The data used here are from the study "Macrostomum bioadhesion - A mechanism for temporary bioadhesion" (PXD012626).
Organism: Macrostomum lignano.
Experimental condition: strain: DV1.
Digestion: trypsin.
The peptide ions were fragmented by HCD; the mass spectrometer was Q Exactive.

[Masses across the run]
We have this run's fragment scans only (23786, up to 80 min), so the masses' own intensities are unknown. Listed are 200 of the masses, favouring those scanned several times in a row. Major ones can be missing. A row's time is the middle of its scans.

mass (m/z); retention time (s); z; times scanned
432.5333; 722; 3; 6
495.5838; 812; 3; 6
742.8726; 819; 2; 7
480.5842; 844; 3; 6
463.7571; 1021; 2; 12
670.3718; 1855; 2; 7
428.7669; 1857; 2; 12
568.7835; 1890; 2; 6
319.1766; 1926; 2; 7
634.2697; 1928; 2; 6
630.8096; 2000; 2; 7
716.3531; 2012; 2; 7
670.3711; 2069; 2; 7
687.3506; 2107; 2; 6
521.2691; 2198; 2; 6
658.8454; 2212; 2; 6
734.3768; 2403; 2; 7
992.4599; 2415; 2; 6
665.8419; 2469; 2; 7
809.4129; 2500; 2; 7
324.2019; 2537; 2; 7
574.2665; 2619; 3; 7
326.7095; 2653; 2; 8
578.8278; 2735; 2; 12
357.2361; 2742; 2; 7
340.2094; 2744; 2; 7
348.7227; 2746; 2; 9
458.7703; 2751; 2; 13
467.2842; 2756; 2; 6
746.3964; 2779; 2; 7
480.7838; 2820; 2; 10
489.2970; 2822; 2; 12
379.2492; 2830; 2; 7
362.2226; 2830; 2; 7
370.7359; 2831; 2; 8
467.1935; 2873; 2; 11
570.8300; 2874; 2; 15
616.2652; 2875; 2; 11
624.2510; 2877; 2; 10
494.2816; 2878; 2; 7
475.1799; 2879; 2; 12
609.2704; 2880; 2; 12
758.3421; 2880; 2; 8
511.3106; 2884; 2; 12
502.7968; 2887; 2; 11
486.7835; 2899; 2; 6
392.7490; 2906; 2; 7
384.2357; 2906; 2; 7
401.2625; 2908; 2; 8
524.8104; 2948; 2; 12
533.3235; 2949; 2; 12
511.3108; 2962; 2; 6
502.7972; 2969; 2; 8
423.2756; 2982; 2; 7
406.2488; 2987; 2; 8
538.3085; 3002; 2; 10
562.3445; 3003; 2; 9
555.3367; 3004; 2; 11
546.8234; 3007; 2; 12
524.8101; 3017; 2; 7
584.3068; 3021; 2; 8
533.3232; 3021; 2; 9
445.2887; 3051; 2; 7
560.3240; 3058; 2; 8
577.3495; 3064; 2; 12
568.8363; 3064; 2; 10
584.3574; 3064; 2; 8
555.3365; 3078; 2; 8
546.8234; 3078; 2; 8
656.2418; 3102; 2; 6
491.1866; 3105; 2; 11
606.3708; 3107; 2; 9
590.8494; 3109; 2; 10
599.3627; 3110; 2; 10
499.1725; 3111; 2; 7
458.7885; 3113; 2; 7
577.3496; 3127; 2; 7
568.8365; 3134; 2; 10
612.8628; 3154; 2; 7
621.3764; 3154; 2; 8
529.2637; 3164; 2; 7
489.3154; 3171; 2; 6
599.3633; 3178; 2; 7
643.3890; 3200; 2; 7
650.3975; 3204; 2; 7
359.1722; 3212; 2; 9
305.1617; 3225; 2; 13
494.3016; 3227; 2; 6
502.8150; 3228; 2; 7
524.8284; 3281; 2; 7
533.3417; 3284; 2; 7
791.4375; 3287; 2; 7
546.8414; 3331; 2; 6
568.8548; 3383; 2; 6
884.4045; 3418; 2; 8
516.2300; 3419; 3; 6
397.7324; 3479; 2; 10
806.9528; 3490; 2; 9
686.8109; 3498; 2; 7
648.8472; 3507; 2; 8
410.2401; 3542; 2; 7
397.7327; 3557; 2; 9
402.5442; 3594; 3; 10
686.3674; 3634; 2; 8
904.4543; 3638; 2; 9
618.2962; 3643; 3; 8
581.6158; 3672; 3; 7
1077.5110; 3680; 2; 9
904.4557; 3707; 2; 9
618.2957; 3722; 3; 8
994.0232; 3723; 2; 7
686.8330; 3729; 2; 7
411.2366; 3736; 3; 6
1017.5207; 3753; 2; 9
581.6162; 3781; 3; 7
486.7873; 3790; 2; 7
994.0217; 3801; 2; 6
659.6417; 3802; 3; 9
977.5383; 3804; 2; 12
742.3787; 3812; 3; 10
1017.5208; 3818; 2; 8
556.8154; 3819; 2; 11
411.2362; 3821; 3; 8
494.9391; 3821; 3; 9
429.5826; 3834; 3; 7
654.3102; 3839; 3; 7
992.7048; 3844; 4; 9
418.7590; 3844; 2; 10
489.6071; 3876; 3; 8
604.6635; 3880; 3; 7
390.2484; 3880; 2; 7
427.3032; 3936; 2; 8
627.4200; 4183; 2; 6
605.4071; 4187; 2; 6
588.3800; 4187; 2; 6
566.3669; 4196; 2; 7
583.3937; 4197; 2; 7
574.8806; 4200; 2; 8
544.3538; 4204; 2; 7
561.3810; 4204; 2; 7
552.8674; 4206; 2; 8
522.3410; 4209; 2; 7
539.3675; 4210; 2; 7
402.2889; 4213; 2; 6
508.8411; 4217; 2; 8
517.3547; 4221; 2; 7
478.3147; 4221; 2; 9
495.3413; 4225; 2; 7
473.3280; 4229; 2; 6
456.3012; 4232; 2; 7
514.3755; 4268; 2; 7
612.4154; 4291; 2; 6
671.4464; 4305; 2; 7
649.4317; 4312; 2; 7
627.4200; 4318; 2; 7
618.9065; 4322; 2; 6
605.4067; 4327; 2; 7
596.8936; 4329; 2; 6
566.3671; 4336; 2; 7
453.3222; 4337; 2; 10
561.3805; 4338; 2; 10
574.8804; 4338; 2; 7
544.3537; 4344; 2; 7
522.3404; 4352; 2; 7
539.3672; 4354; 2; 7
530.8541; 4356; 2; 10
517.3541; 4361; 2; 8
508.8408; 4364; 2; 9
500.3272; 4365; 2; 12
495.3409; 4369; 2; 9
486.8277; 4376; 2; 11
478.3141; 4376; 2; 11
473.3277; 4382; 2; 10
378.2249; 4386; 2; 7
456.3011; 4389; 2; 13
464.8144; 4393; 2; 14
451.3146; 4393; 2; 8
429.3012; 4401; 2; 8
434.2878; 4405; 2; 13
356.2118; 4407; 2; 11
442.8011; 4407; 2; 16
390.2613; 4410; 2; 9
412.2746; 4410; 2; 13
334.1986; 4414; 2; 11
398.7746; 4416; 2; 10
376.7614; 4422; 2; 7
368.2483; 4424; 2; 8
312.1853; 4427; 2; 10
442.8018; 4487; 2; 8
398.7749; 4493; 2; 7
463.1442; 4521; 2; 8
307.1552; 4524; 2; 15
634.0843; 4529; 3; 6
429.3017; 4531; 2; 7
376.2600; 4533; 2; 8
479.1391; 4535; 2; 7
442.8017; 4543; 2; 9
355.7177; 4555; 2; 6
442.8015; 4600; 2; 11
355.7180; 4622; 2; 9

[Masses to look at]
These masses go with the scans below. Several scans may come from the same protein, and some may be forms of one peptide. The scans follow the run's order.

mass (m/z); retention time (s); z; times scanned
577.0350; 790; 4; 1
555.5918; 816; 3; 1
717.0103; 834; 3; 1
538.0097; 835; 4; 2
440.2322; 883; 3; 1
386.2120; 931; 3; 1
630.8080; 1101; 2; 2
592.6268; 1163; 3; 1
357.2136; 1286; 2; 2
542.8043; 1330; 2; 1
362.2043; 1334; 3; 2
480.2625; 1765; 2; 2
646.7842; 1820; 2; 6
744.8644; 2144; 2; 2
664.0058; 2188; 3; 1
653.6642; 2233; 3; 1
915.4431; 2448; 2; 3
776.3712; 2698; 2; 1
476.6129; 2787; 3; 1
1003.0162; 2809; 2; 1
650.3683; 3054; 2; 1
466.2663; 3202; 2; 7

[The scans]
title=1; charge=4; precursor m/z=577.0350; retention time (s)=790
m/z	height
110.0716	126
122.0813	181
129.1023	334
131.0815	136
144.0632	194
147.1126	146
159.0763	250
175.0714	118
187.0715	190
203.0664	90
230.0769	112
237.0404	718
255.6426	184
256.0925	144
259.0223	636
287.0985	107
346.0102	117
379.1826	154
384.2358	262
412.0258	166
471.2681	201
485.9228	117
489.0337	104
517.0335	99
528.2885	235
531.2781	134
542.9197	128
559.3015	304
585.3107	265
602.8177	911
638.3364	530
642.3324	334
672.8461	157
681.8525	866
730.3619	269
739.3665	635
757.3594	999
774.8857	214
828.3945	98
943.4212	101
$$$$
Rank 1: RVGASGGGDADSASGSGTRKPTGEK
Est. probability: 0.99
From: Chromo domain-containing protein (BOX15_Mlig008021g2, A0A267GPB3)
Annotation:
y1-H2O: 129.1023
internal-AS-CO: 131.0815
y1: 147.1126
internal-AS: 159.0763
internal-DS-CO: 175.0714
internal-DA: 187.0715
internal-DS: 203.0664
internal-GGD: 230.0769
b6-H2O 2+: 255.6426
internal-GGGD: 287.0985
b9 2+: 379.1826
b4: 384.2358
b5: 471.2681
b6: 528.2885
y5: 531.2781
y11 2+: 559.3015
b7: 585.3107
y12 2+: 602.8177
y13 2+: 638.3364
b8: 642.3324
y14-H2O 2+: 672.8461
y14 2+: 681.8525
y15-H2O 2+: 730.3619
y15 2+: 739.3665
b9: 757.3594
y16 2+: 774.8857
b10: 828.3945
b11: 943.4212

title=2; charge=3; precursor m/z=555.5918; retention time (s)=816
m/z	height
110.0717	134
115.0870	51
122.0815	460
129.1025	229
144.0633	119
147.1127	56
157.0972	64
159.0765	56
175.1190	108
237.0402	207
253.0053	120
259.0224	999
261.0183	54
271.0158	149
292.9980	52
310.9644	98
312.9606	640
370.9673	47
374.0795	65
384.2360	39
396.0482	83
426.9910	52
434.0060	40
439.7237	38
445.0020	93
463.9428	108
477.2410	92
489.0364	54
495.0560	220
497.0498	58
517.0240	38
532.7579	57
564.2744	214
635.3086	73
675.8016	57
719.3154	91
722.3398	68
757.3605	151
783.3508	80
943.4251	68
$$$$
Relative to scan 1, the neutral mass is about 640.36 Da lighter. Shared peaks include scan 1's b4, b9 and b11.
Rank 1: RVGASGGGDADSASGSGTR
Est. probability: 0.90
From: Chromo domain-containing protein (BOX15_Mlig008021g2, A0A267GPB3)
Annotation:
y1: 175.1190
b4: 384.2360
y5: 477.2410
y6: 564.2744
y7: 635.3086
y8: 722.3398
b9: 757.3605
b11: 943.4251

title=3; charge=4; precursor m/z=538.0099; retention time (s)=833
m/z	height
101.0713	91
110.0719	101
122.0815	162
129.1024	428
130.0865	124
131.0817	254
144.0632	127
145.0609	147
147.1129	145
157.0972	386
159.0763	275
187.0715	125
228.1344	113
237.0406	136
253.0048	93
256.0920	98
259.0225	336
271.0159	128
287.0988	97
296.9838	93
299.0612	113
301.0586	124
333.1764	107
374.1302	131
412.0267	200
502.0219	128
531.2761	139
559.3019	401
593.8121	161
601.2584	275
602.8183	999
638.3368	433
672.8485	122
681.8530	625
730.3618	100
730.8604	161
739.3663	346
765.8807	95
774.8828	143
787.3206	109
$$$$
Against scan 1, the neutral mass is about 156.10 Da lighter. Shared peaks include scan 1's y1, y5, y11 2+, y12 2+, y13 2+, y14 2+, y15 2+ and y16 2+. Shifted by that mass: scan 1's b4 to 228.1344 (b3 here), b9 to 601.2584 (b8 here), b11 to 787.3206 (b10 here).
Rank 1: VGASGGGDADSASGSGTRKPTGEK
Est. probability: 0.90
From: Chromo domain-containing protein (BOX15_Mlig008021g2, A0A267GPB3)
Annotation:
a2: 129.1024
y1-NH3: 130.0865
internal-AS-CO: 131.0817
internal-SG: 145.0609
y1: 147.1129
b2: 157.0972
internal-AS: 159.0763
internal-DA: 187.0715
b3: 228.1344
internal-GGGD: 287.0988
y3: 333.1764
y5: 531.2761
y11 2+: 559.3019
y12-H2O 2+: 593.8121
b8: 601.2584
y12 2+: 602.8183
y13 2+: 638.3368
y14-H2O 2+: 672.8485
y14 2+: 681.8530
y15-H2O 2+: 730.3618
y15-H2O 2+ 13C: 730.8604
y15 2+: 739.3663
y16-H2O 2+: 765.8807
y16 2+: 774.8828
b10: 787.3206

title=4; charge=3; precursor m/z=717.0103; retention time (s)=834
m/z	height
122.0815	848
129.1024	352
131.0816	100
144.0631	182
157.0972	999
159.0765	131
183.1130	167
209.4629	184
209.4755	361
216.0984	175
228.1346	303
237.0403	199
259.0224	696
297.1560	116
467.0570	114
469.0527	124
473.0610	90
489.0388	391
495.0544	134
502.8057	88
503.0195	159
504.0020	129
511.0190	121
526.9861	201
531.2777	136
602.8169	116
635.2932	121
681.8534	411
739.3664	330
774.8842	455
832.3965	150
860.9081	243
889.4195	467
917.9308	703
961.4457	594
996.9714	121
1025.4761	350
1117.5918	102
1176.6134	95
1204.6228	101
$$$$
Same neutral mass as scan 3, in a different charge state and at about the same time. The peaks in common include scan 3's b2, b3, y5, y12 2+, y14 2+, y15 2+ and y16 2+.
Rank 1: VGASGGGDADSASGSGTRKPTGEK
Est. probability: 0.99
From: Chromo domain-containing protein (BOX15_Mlig008021g2, A0A267GPB3)
Annotation:
a2: 129.1024
internal-AS-CO: 131.0816
b2: 157.0972
internal-AS: 159.0765
internal-GAS: 216.0984
b3: 228.1346
b4-H2O: 297.1560
y5: 531.2777
y12 2+: 602.8169
y14 2+: 681.8534
y15 2+: 739.3664
y16 2+: 774.8842
y17 2+: 832.3965
y18 2+: 860.9081
y19 2+: 889.4195
y20 2+: 917.9308
y21 2+: 961.4457
y22 2+: 996.9714
y23 2+: 1025.4761
y11: 1117.5918
y12: 1204.6228

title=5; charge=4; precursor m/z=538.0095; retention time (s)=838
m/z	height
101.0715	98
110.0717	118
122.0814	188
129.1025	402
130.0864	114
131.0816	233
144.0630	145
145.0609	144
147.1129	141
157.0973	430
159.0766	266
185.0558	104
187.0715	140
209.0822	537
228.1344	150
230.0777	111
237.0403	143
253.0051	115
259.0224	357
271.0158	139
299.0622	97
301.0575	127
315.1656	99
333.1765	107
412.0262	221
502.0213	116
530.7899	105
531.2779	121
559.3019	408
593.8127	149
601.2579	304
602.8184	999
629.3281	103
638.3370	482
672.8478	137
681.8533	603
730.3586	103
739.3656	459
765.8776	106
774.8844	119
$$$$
The same neutral mass as scan 4, at another charge and at about the same time. The peaks in common include scan 4's b2, b3, y5, y12 2+, y14 2+, y15 2+ and y16 2+.
Rank 1: VGASGGGDADSASGSGTRKPTGEK
Est. probability: 0.99
From: Chromo domain-containing protein (BOX15_Mlig008021g2, A0A267GPB3)
Annotation:
a2: 129.1025
y1-NH3: 130.0864
internal-AS-CO: 131.0816
internal-SG: 145.0609
y1: 147.1129
b2: 157.0973
internal-AS: 159.0766
internal-DA: 187.0715
b3: 228.1344
internal-GGD: 230.0777
b4: 315.1656
y3: 333.1765
y10 2+: 530.7899
y5: 531.2779
y11 2+: 559.3019
y12-H2O 2+: 593.8127
b8: 601.2579
y12 2+: 602.8184
y13-H2O 2+: 629.3281
y13 2+: 638.3370
y14-H2O 2+: 672.8478
y14 2+: 681.8533
y15-H2O 2+: 730.3586
y15 2+: 739.3656
y16-H2O 2+: 765.8776
y16 2+: 774.8844

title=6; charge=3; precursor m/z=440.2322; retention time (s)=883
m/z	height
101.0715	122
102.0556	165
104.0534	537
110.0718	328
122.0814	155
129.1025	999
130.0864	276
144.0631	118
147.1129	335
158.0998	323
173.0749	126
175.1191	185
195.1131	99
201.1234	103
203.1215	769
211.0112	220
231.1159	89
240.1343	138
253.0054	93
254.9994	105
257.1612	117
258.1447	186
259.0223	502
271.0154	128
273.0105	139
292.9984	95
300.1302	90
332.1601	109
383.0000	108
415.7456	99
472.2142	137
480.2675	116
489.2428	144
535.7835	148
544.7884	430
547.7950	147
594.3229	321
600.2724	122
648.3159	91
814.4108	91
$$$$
Rank 1: MVEEGRDKVQK
Est. probability: 0.98
From: Uncharacterized protein (BOX15_Mlig011902g1, A0A267GWM3)
Annotation:
Q immonium: 101.0715
E immonium: 102.0556
M immonium: 104.0534
y1-H2O: 129.1025
y1-NH3: 130.0864
y1: 147.1129
a2: 203.1215
b2: 231.1159
y2-H2O: 257.1612
y2-NH3: 258.1447
a3: 332.1601
y7 2+: 415.7456
internal-EEGR: 472.2142
y8 2+: 480.2675
y9-H2O 2+: 535.7835
y9 2+: 544.7884
y10 2+: 594.3229

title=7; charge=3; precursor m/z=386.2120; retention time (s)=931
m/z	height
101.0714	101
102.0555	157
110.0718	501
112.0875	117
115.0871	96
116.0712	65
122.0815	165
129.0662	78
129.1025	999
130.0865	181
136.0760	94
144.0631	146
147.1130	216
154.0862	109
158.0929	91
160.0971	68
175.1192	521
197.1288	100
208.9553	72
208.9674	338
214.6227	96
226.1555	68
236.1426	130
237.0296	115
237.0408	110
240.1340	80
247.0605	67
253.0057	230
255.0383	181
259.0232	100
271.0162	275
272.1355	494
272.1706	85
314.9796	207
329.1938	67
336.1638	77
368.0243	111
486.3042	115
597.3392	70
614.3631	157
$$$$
Rank 1: RRDDQPTIR
Est. probability: 0.99
From: Eukaryotic translation initiation factor 3 subunit G (A0A1I8FWM7)
Annotation:
Q immonium: 101.0714
R-NH3 immonium: 112.0875
y1-NH3: 158.0929
y1: 175.1192
b3 2+: 214.6227
b4 2+: 272.1355
b5 2+: 336.1638
y4: 486.3042
y5-NH3: 597.3392
y5: 614.3631

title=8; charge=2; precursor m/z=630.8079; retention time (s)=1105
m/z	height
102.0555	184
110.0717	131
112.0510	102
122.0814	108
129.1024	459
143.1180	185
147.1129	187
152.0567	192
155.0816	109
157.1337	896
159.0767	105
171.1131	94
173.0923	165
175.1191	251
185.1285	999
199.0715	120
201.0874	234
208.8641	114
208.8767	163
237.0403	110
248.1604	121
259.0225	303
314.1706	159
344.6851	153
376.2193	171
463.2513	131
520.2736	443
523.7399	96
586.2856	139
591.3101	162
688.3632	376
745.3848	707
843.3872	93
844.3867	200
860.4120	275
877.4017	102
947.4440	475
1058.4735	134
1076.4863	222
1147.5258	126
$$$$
Rank 1: LAESDGPAGSGATK
Est. probability: 0.99
From: Chromo domain-containing protein (BOX15_Mlig008021g2, A0A267GPB3)
Annotation:
E immonium: 102.0555
y1-H2O: 129.1024
y1: 147.1129
internal-GP: 155.0816
a2: 157.1337
internal-AT: 173.0923
b2: 185.1285
internal-AE: 201.0874
y2: 248.1604
b3: 314.1706
y8 2+: 344.6851
y4: 376.2193
y5: 463.2513
y6: 520.2736
y7: 591.3101
y8: 688.3632
y9: 745.3848
y10-NH3: 843.3872
y10: 860.4120
y11: 947.4440
y12-H2O: 1058.4735
y12: 1076.4863
y13: 1147.5258

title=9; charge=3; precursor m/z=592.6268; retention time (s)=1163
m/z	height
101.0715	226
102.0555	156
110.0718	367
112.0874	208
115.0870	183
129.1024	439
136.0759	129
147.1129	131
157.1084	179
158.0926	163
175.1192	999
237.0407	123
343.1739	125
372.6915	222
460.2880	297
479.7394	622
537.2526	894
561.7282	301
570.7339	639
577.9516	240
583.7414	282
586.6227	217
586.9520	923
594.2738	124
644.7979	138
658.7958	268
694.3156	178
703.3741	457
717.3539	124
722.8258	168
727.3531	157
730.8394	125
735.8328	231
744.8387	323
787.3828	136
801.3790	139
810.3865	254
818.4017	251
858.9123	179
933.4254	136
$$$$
Rank 1: RGETSGRVDDNEATIR
Est. probability: 0.99
From: adenylate kinase (BOX15_Mlig009333g1, A0A267DJU2)
Annotation:
E immonium: 102.0555
R-NH3 immonium: 112.0874
y1-H2O: 157.1084
y1-NH3: 158.0926
y1: 175.1192
b3: 343.1739
b7 2+: 372.6915
y4: 460.2880
b9 2+: 479.7394
b10 2+: 537.2526
p-H2O 3+: 586.6227
p-NH3 3+: 586.9520
b11 2+: 594.2738
b12 2+: 658.7958
b13 2+: 694.3156
y6: 703.3741
y13 2+: 717.3539
b7-NH3: 727.3531
b14-H2O 2+: 735.8328
b14 2+: 744.8387
b15 2+: 801.3790
y15 2+: 810.3865
y7: 818.4017
y8: 933.4254

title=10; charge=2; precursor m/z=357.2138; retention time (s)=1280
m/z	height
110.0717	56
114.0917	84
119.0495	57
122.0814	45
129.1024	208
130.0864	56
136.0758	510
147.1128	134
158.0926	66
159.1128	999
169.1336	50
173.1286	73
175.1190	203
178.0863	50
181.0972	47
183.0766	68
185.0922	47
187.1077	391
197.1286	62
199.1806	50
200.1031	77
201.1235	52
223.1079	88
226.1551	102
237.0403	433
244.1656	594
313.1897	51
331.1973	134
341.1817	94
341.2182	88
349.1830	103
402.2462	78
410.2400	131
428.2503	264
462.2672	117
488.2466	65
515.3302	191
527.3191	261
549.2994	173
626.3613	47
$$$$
Rank 1: TLASPPK
Est. probability: 0.80
From: Uncharacterized protein (BOX15_Mlig022415g1, A0A267F9D4), if the peptide is right
Annotation:
y1-H2O: 129.1024
y1-NH3: 130.0864
y1: 147.1128
b2-H2O: 197.1286
y2-H2O: 226.1551
y2: 244.1656
y3: 341.2182
y4-H2O: 410.2400
y4: 428.2503
b6-H2O: 549.2994

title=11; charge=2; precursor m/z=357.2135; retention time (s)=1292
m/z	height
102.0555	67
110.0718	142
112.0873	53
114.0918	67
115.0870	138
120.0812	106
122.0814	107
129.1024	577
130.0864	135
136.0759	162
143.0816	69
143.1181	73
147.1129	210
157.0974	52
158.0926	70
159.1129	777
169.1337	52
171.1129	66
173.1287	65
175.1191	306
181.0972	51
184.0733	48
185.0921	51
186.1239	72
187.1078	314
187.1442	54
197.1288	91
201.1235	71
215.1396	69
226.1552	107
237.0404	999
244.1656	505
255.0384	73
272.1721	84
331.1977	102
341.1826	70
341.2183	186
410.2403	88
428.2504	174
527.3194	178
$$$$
Rank 1: TLASPPK
Est. probability: 0.90
From: Uncharacterized protein (BOX15_Mlig022415g1, A0A267F9D4)
Annotation:
y1-H2O: 129.1024
y1-NH3: 130.0864
y1: 147.1129
a2: 187.1442
b2-H2O: 197.1288
b2: 215.1396
y2-H2O: 226.1552
y2: 244.1656
y3: 341.2183
y4-H2O: 410.2403
y4: 428.2504

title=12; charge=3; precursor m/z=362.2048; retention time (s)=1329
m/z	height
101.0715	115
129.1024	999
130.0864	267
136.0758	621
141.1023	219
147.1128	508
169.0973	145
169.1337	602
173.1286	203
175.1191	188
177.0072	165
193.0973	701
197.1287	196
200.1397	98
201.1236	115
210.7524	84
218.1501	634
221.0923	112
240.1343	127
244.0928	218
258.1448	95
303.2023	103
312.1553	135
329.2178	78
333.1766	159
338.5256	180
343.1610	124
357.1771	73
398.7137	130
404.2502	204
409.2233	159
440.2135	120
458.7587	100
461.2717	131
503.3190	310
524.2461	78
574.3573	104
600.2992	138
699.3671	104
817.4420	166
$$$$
Rank 1: APVDQLKDAK
Est. probability: 0.99
From: adenylate kinase (BOX15_Mlig009333g1, A0A267DJU2)
Annotation:
Q immonium: 101.0715
y1-H2O: 129.1024
y1-NH3: 130.0864
a2: 141.1023
y1: 147.1128
b2: 169.0973
y2-H2O: 200.1397
y2-NH3: 201.1236
y2: 218.1501
internal-PVD: 312.1553
y3: 333.1766
y9 3+: 338.5256
internal-VDQ: 343.1610
internal-DQL: 357.1771
y7 2+: 409.2233
internal-PVDQ: 440.2135
y8 2+: 458.7587
y4: 461.2717
y5: 574.3573
y7: 817.4420

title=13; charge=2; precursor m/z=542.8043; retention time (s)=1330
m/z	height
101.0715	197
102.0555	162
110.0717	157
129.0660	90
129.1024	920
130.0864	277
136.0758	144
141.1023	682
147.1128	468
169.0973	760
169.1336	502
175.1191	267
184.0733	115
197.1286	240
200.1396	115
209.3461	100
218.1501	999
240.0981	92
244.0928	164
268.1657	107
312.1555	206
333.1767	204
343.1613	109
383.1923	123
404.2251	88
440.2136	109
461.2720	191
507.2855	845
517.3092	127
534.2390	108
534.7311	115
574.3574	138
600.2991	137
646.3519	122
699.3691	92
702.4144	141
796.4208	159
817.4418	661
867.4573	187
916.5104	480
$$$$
Same neutral mass as scan 12, at another charge and at about the same time. Recurring here: scan 12's b2, y1, y2, y3, y4, y5 and y7.
Rank 1: APVDQLKDAK
Est. probability: 0.99
From: adenylate kinase (BOX15_Mlig009333g1, A0A267DJU2)
Annotation:
Q immonium: 101.0715
y1-H2O: 129.1024
y1-NH3: 130.0864
a2: 141.1023
y1: 147.1128
b2: 169.0973
internal-PV-CO: 169.1336
internal-PV: 197.1286
y2-H2O: 200.1396
y2: 218.1501
internal-DQ: 244.0928
b3: 268.1657
internal-PVD: 312.1555
y3: 333.1767
internal-VDQ: 343.1613
b4: 383.1923
internal-PVDQ: 440.2136
y4: 461.2720
y9 2+: 507.2855
y5: 574.3574
y6: 702.4144
y7: 817.4418
b8: 867.4573
y8: 916.5104

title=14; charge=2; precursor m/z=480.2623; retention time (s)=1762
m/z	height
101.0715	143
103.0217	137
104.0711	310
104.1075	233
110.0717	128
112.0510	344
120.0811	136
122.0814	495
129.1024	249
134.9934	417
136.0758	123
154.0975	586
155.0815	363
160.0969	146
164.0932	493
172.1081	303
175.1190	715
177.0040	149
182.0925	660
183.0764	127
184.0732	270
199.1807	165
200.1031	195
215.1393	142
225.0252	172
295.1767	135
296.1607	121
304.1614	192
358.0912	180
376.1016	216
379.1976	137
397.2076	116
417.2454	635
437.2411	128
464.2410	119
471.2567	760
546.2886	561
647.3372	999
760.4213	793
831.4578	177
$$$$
Rank 1: QALTELER
Est. probability: 0.99
From: Uncharacterized protein (BOX15_Mlig011902g1, A0A267GWM3)
Annotation:
a1: 101.0715
a2: 172.1081
y1: 175.1190
b2-H2O: 182.0925
b2-NH3: 183.0764
b2: 200.1031
internal-LT: 215.1393
b3-H2O: 295.1767
b3-NH3: 296.1607
y2: 304.1614
b4-NH3: 397.2076
y3: 417.2454
p-H2O 2+: 471.2567
y4: 546.2886
y5: 647.3372
y6: 760.4213
y7: 831.4578

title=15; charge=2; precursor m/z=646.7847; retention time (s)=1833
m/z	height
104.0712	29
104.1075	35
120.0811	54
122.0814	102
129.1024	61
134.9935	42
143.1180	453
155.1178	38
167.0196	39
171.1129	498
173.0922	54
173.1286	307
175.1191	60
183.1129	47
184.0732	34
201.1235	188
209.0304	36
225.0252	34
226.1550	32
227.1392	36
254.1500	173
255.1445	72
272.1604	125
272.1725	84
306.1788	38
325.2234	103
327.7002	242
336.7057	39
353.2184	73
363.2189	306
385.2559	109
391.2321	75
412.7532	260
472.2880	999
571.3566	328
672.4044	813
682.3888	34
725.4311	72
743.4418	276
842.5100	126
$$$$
Rank 1: no reliable match

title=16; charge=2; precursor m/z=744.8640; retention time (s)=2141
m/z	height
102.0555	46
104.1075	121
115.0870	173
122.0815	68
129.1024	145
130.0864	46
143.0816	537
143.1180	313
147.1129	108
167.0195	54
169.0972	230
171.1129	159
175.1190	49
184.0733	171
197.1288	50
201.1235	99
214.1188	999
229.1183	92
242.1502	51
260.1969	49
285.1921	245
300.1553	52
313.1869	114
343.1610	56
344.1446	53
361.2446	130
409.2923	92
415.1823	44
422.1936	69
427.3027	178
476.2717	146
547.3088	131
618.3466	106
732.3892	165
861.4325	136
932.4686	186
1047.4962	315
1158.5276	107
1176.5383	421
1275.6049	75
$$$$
Rank 1: AAAVEDAENAADTLK
Est. probability: 0.99
From: Uncharacterized protein (BOX15_Mlig011902g1, A0A267GWM3)
Annotation:
E immonium: 102.0555
a2: 115.0870
y1-H2O: 129.1024
y1-NH3: 130.0864
b2: 143.0816
internal-AV-CO: 143.1180
y1: 147.1129
internal-AV: 171.1129
internal-VE-CO: 201.1235
b3: 214.1188
internal-VE: 229.1183
internal-AAV: 242.1502
y2: 260.1969
a4: 285.1921
internal-AVE: 300.1553
b4: 313.1869
internal-VED: 344.1446
y3: 361.2446
internal-AVED: 415.1823
y4: 476.2717
y5: 547.3088
y6: 618.3466
y7: 732.3892
y8: 861.4325
y9: 932.4686
y10: 1047.4962
y11-H2O: 1158.5276
y11: 1176.5383
y12: 1275.6049

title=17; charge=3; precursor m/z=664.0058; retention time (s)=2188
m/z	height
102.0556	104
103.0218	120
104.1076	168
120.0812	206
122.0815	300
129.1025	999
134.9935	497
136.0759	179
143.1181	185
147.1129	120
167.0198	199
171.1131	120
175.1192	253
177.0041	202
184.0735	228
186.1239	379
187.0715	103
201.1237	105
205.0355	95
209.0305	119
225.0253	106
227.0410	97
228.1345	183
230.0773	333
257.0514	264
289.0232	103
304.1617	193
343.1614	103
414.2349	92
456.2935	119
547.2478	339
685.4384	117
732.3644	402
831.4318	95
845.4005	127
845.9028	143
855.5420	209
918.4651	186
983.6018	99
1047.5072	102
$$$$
Rank 1: not identified

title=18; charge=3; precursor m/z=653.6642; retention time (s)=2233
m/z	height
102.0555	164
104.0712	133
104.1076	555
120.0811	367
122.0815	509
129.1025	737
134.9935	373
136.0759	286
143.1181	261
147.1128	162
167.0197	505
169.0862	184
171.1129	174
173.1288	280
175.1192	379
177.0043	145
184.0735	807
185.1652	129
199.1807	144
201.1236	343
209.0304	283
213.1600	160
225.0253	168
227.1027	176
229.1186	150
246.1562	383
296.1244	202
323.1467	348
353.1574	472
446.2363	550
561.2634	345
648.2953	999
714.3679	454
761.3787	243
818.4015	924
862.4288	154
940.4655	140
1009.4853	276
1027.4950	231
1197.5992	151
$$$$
Rank 1: KVLEEDPESLGLSDAEAR selected as M+1
Est. probability: 0.50
Also possible: KVLEEDPESIGLSDAEAR selected as M+1 [0.50]
From: Uncharacterized protein (BOX15_Mlig011902g1, A0A267GWM3)
Annotation (top candidate):
E immonium: 102.0555
y1: 175.1192
y2: 246.1562
y4: 446.2363
y5: 561.2634
y6: 648.2953
b6: 714.3679
y7: 761.3787
y8: 818.4015
b8: 940.4655
b9-H2O: 1009.4853
b9: 1027.4950
b11: 1197.5992

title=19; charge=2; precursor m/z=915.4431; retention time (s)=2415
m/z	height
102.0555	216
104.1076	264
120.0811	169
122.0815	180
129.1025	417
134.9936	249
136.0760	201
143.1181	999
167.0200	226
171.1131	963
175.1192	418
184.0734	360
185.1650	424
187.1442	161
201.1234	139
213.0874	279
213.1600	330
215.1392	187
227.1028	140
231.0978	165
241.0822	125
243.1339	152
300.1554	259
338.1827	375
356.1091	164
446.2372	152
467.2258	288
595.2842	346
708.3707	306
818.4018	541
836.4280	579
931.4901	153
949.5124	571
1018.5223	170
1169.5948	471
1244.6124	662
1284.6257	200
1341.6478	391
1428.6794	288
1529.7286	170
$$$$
Rank 1: VLEEDPESLGLSDAEAR
Est. probability: 0.45
Also possible: VLEEDPESIGLSDAEAR [0.45]
From: Uncharacterized protein (BOX15_Mlig011902g1, A0A267GWM3)
Annotation (top candidate):
E immonium: 102.0555
y1: 175.1192
a2: 185.1650
b2: 213.1600
y4: 446.2372
y8: 818.4018
y9: 931.4901
y10: 1018.5223
y12: 1244.6124
Another precursor seems to contribute: AVETSGDGYIQLQEYR, charge 2, m/z 914.94; its peaks: b2 171.1131, b3 300.1554, y2 338.1827, y3 467.2258, y4 595.2842, y5 708.3707, y6 836.4280, y7 949.5124, y9 1169.5948, y10 1284.6257, y11 1341.6478, y12 1428.6794, y13 1529.7286

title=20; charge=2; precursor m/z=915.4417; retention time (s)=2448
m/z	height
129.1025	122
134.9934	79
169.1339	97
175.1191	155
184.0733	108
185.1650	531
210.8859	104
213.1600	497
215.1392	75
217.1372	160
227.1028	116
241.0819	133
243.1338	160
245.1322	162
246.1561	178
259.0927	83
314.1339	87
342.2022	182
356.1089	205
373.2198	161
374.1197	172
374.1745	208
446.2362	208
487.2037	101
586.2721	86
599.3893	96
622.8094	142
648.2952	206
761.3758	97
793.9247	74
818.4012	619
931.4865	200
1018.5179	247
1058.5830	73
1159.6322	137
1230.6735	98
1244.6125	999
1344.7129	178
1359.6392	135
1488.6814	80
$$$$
Rank 1: VLEEDPESLGLSDAEAR
Est. probability: 0.50
Also possible: VLEEDPESIGLSDAEAR [0.50]
From: Uncharacterized protein (BOX15_Mlig011902g1, A0A267GWM3)
Annotation (top candidate):
y1: 175.1191
a2: 185.1650
b2: 213.1600
internal-LE-CO: 215.1392
internal-PE: 227.1028
internal-EE-H2O: 241.0819
internal-LE: 243.1338
y2: 246.1561
internal-EE: 259.0927
internal-PES: 314.1339
b3: 342.2022
internal-EED-H2O: 356.1089
internal-EED: 374.1197
y4: 446.2362
internal-LEED: 487.2037
b5: 586.2721
y12 2+: 622.8094
y6: 648.2952
y7: 761.3758
y8: 818.4012
y9: 931.4865
y10: 1018.5179
y12: 1244.6125
y13: 1359.6392
y14: 1488.6814
Another precursor seems to contribute: IMEINATTDKDLLPTR, charge 2, m/z 915.99; its peaks: b2 245.1322, y3 373.2198, b3 374.1745, y5 599.3893, y9 1058.5830, y10 1159.6322, y11 1230.6735, y12 1344.7129

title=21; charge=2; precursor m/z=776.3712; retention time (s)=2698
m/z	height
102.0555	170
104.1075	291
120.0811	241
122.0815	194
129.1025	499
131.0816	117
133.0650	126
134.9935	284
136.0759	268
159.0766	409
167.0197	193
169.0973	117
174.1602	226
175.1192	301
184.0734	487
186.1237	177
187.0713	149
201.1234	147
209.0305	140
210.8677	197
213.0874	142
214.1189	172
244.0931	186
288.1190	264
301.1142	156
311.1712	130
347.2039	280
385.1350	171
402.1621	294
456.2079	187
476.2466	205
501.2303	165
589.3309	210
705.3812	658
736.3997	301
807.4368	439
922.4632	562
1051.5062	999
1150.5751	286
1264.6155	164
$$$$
Rank 1: TGENVEDAFLETAR
Est. probability: 0.99
From: Ras-related protein Rab-14 (BOX15_Mlig016934g1, A0A267DYW2)
Annotation:
E immonium: 102.0555
F immonium: 120.0811
a2: 131.0816
b2: 159.0766
y1: 175.1192
internal-NV-CO: 186.1237
internal-GE: 187.0713
internal-NV: 214.1189
internal-EN: 244.0931
b3: 288.1190
internal-GEN: 301.1142
y3: 347.2039
b4-NH3: 385.1350
b4: 402.1621
y4: 476.2466
b5: 501.2303
y5: 589.3309
y6: 736.3997
y7: 807.4368
y8: 922.4632
y9: 1051.5062
y10: 1150.5751
y11: 1264.6155

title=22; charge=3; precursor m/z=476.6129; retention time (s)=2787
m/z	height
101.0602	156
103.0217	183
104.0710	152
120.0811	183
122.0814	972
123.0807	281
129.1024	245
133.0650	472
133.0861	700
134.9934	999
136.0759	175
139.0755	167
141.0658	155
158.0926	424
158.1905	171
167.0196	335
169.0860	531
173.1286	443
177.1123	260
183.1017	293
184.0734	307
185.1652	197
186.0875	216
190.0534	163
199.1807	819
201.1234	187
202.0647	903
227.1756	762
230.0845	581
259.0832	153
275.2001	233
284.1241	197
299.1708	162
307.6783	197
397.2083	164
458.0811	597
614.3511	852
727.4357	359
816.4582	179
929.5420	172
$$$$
Rank 1: NALTVLNALENKK
Est. probability: 0.90
From: Uncharacterized protein (BOX15_Mlig011902g1, A0A267GWM3)
Annotation:
y1-H2O: 129.1024
a2: 158.0926
b2: 186.0875
b3: 299.1708
y5-NH3 2+: 307.6783
y5-NH3: 614.3511
y7: 816.4582
y8: 929.5420

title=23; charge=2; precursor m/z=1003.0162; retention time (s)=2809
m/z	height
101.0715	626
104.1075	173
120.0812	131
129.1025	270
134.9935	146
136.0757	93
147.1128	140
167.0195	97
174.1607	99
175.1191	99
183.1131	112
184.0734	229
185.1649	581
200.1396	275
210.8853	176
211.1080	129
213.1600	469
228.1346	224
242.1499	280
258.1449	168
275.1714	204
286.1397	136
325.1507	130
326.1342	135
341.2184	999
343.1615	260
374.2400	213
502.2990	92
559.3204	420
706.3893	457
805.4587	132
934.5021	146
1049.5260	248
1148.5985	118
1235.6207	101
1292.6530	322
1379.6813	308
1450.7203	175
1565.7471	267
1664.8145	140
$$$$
Rank 1: VIQVDASGSVDEVFGQVQK
Est. probability: 0.99
From: adenylate kinase (BOX15_Mlig009333g1, A0A267DJU2)
Annotation:
Q immonium: 101.0715
F immonium: 120.0812
y1-H2O: 129.1025
y1: 147.1128
a2: 185.1649
internal-QV-CO: 200.1396
b2: 213.1600
internal-QV: 228.1346
internal-IQ: 242.1499
y2-NH3: 258.1449
y2: 275.1714
internal-VDA: 286.1397
b3: 341.2184
internal-QVD: 343.1615
y3: 374.2400
y4: 502.2990
y5: 559.3204
y6: 706.3893
y7: 805.4587
y8: 934.5021
y9: 1049.5260
y10: 1148.5985
y11: 1235.6207
y12: 1292.6530
y13: 1379.6813
y14: 1450.7203
y15: 1565.7471
y16: 1664.8145

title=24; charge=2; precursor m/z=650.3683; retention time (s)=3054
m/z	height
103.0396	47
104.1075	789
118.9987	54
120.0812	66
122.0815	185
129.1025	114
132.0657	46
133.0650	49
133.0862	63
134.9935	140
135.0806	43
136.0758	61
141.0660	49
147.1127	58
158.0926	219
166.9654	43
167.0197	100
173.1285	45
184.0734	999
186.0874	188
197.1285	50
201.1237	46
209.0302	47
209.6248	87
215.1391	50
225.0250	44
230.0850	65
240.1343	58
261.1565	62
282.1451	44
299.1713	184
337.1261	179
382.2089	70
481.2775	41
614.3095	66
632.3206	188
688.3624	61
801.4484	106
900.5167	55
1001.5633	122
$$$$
Against scan 22, this peptide measures about 128.09 Da lighter. Shared peaks include scan 22's b2 and b3. Shifted by that mass: scan 22's y7 to 688.3624 (y6 here), y8 to 801.4484 (y7 here).
Rank 1: NALTVLNALENK
Est. probability: 0.99
From: Uncharacterized protein (BOX15_Mlig011902g1, A0A267GWM3)
Annotation:
y1-H2O: 129.1025
y1: 147.1127
a2: 158.0926
b2: 186.0874
y2: 261.1565
b3-NH3: 282.1451
b3: 299.1713
b4-H2O: 382.2089
b5-H2O: 481.2775
y6: 688.3624
y7: 801.4484
y8: 900.5167
y9: 1001.5633

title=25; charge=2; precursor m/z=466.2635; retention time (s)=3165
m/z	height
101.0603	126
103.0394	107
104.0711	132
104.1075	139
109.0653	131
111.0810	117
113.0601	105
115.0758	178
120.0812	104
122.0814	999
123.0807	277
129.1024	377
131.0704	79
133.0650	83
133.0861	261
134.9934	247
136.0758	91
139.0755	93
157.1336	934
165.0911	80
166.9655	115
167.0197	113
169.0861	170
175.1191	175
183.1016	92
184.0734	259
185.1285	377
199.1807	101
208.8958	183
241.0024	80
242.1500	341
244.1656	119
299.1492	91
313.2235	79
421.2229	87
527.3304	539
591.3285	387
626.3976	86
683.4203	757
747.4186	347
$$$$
Rank 1: no reliable match

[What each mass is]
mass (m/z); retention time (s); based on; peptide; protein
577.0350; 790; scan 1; RVGASGGGDADSASGSGTRKPTGEK; Chromo domain-containing protein (A0A267GPB3)
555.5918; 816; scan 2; RVGASGGGDADSASGSGTR; Chromo domain-containing protein (A0A267GPB3)
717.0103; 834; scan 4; VGASGGGDADSASGSGTRKPTGEK; Chromo domain-containing protein (A0A267GPB3)
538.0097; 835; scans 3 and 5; VGASGGGDADSASGSGTRKPTGEK; Chromo domain-containing protein (A0A267GPB3)
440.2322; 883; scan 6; MVEEGRDKVQK; Uncharacterized protein (A0A267GWM3)
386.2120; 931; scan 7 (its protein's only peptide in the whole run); RRDDQPTIR; Eukaryotic translation initiation factor 3 subunit G (A0A1I8FWM7) (rests on one peptide)
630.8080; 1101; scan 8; LAESDGPAGSGATK; Chromo domain-containing protein (A0A267GPB3)
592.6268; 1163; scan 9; RGETSGRVDDNEATIR; adenylate kinase (A0A267DJU2)
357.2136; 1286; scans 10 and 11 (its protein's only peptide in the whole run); TLASPPK; Uncharacterized protein (A0A267F9D4) (rests on one peptide)
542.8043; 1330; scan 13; APVDQLKDAK; adenylate kinase (A0A267DJU2)
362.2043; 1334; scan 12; APVDQLKDAK; adenylate kinase (A0A267DJU2)
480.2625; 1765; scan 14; QALTELER; Uncharacterized protein (A0A267GWM3)
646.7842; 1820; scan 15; no label; -
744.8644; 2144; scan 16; AAAVEDAENAADTLK; Uncharacterized protein (A0A267GWM3)
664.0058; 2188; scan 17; no label; -
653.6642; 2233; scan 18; KVLEEDPESLGLSDAEAR selected as M+1 (I or L uncertain); Uncharacterized protein (A0A267GWM3)
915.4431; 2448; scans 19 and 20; VLEEDPESLGLSDAEAR (I or L uncertain); Uncharacterized protein (A0A267GWM3)
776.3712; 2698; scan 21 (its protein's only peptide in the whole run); TGENVEDAFLETAR; Ras-related protein Rab-14 (A0A267DYW2) (rests on one peptide)
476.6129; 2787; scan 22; NALTVLNALENKK; Uncharacterized protein (A0A267GWM3)
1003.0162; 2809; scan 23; VIQVDASGSVDEVFGQVQK; adenylate kinase (A0A267DJU2)
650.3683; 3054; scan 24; NALTVLNALENK; Uncharacterized protein (A0A267GWM3)
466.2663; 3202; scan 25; no label; -

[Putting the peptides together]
- Scans 1, 2, 3, 4, 5 and 8: 4 peptides of Chromo domain-containing protein (BOX15_Mlig008021g2, A0A267GPB3). These scans cover residues 107-131 and 141-154 of its 224 residues.
- Scans 6, 14, 16, 18, 19, 20, 22 and 24: 7 peptides of Uncharacterized protein (BOX15_Mlig011902g1, A0A267GWM3). These scans cover residues 189-203, 234-264, 283-293 and 299-306 of its 7337 residues.
- Scans 9, 12, 13 and 23: 3 peptides of adenylate kinase (BOX15_Mlig009333g1, A0A267DJU2). These scans cover residues 2-11, 135-150 and 173-191 of its 198 residues.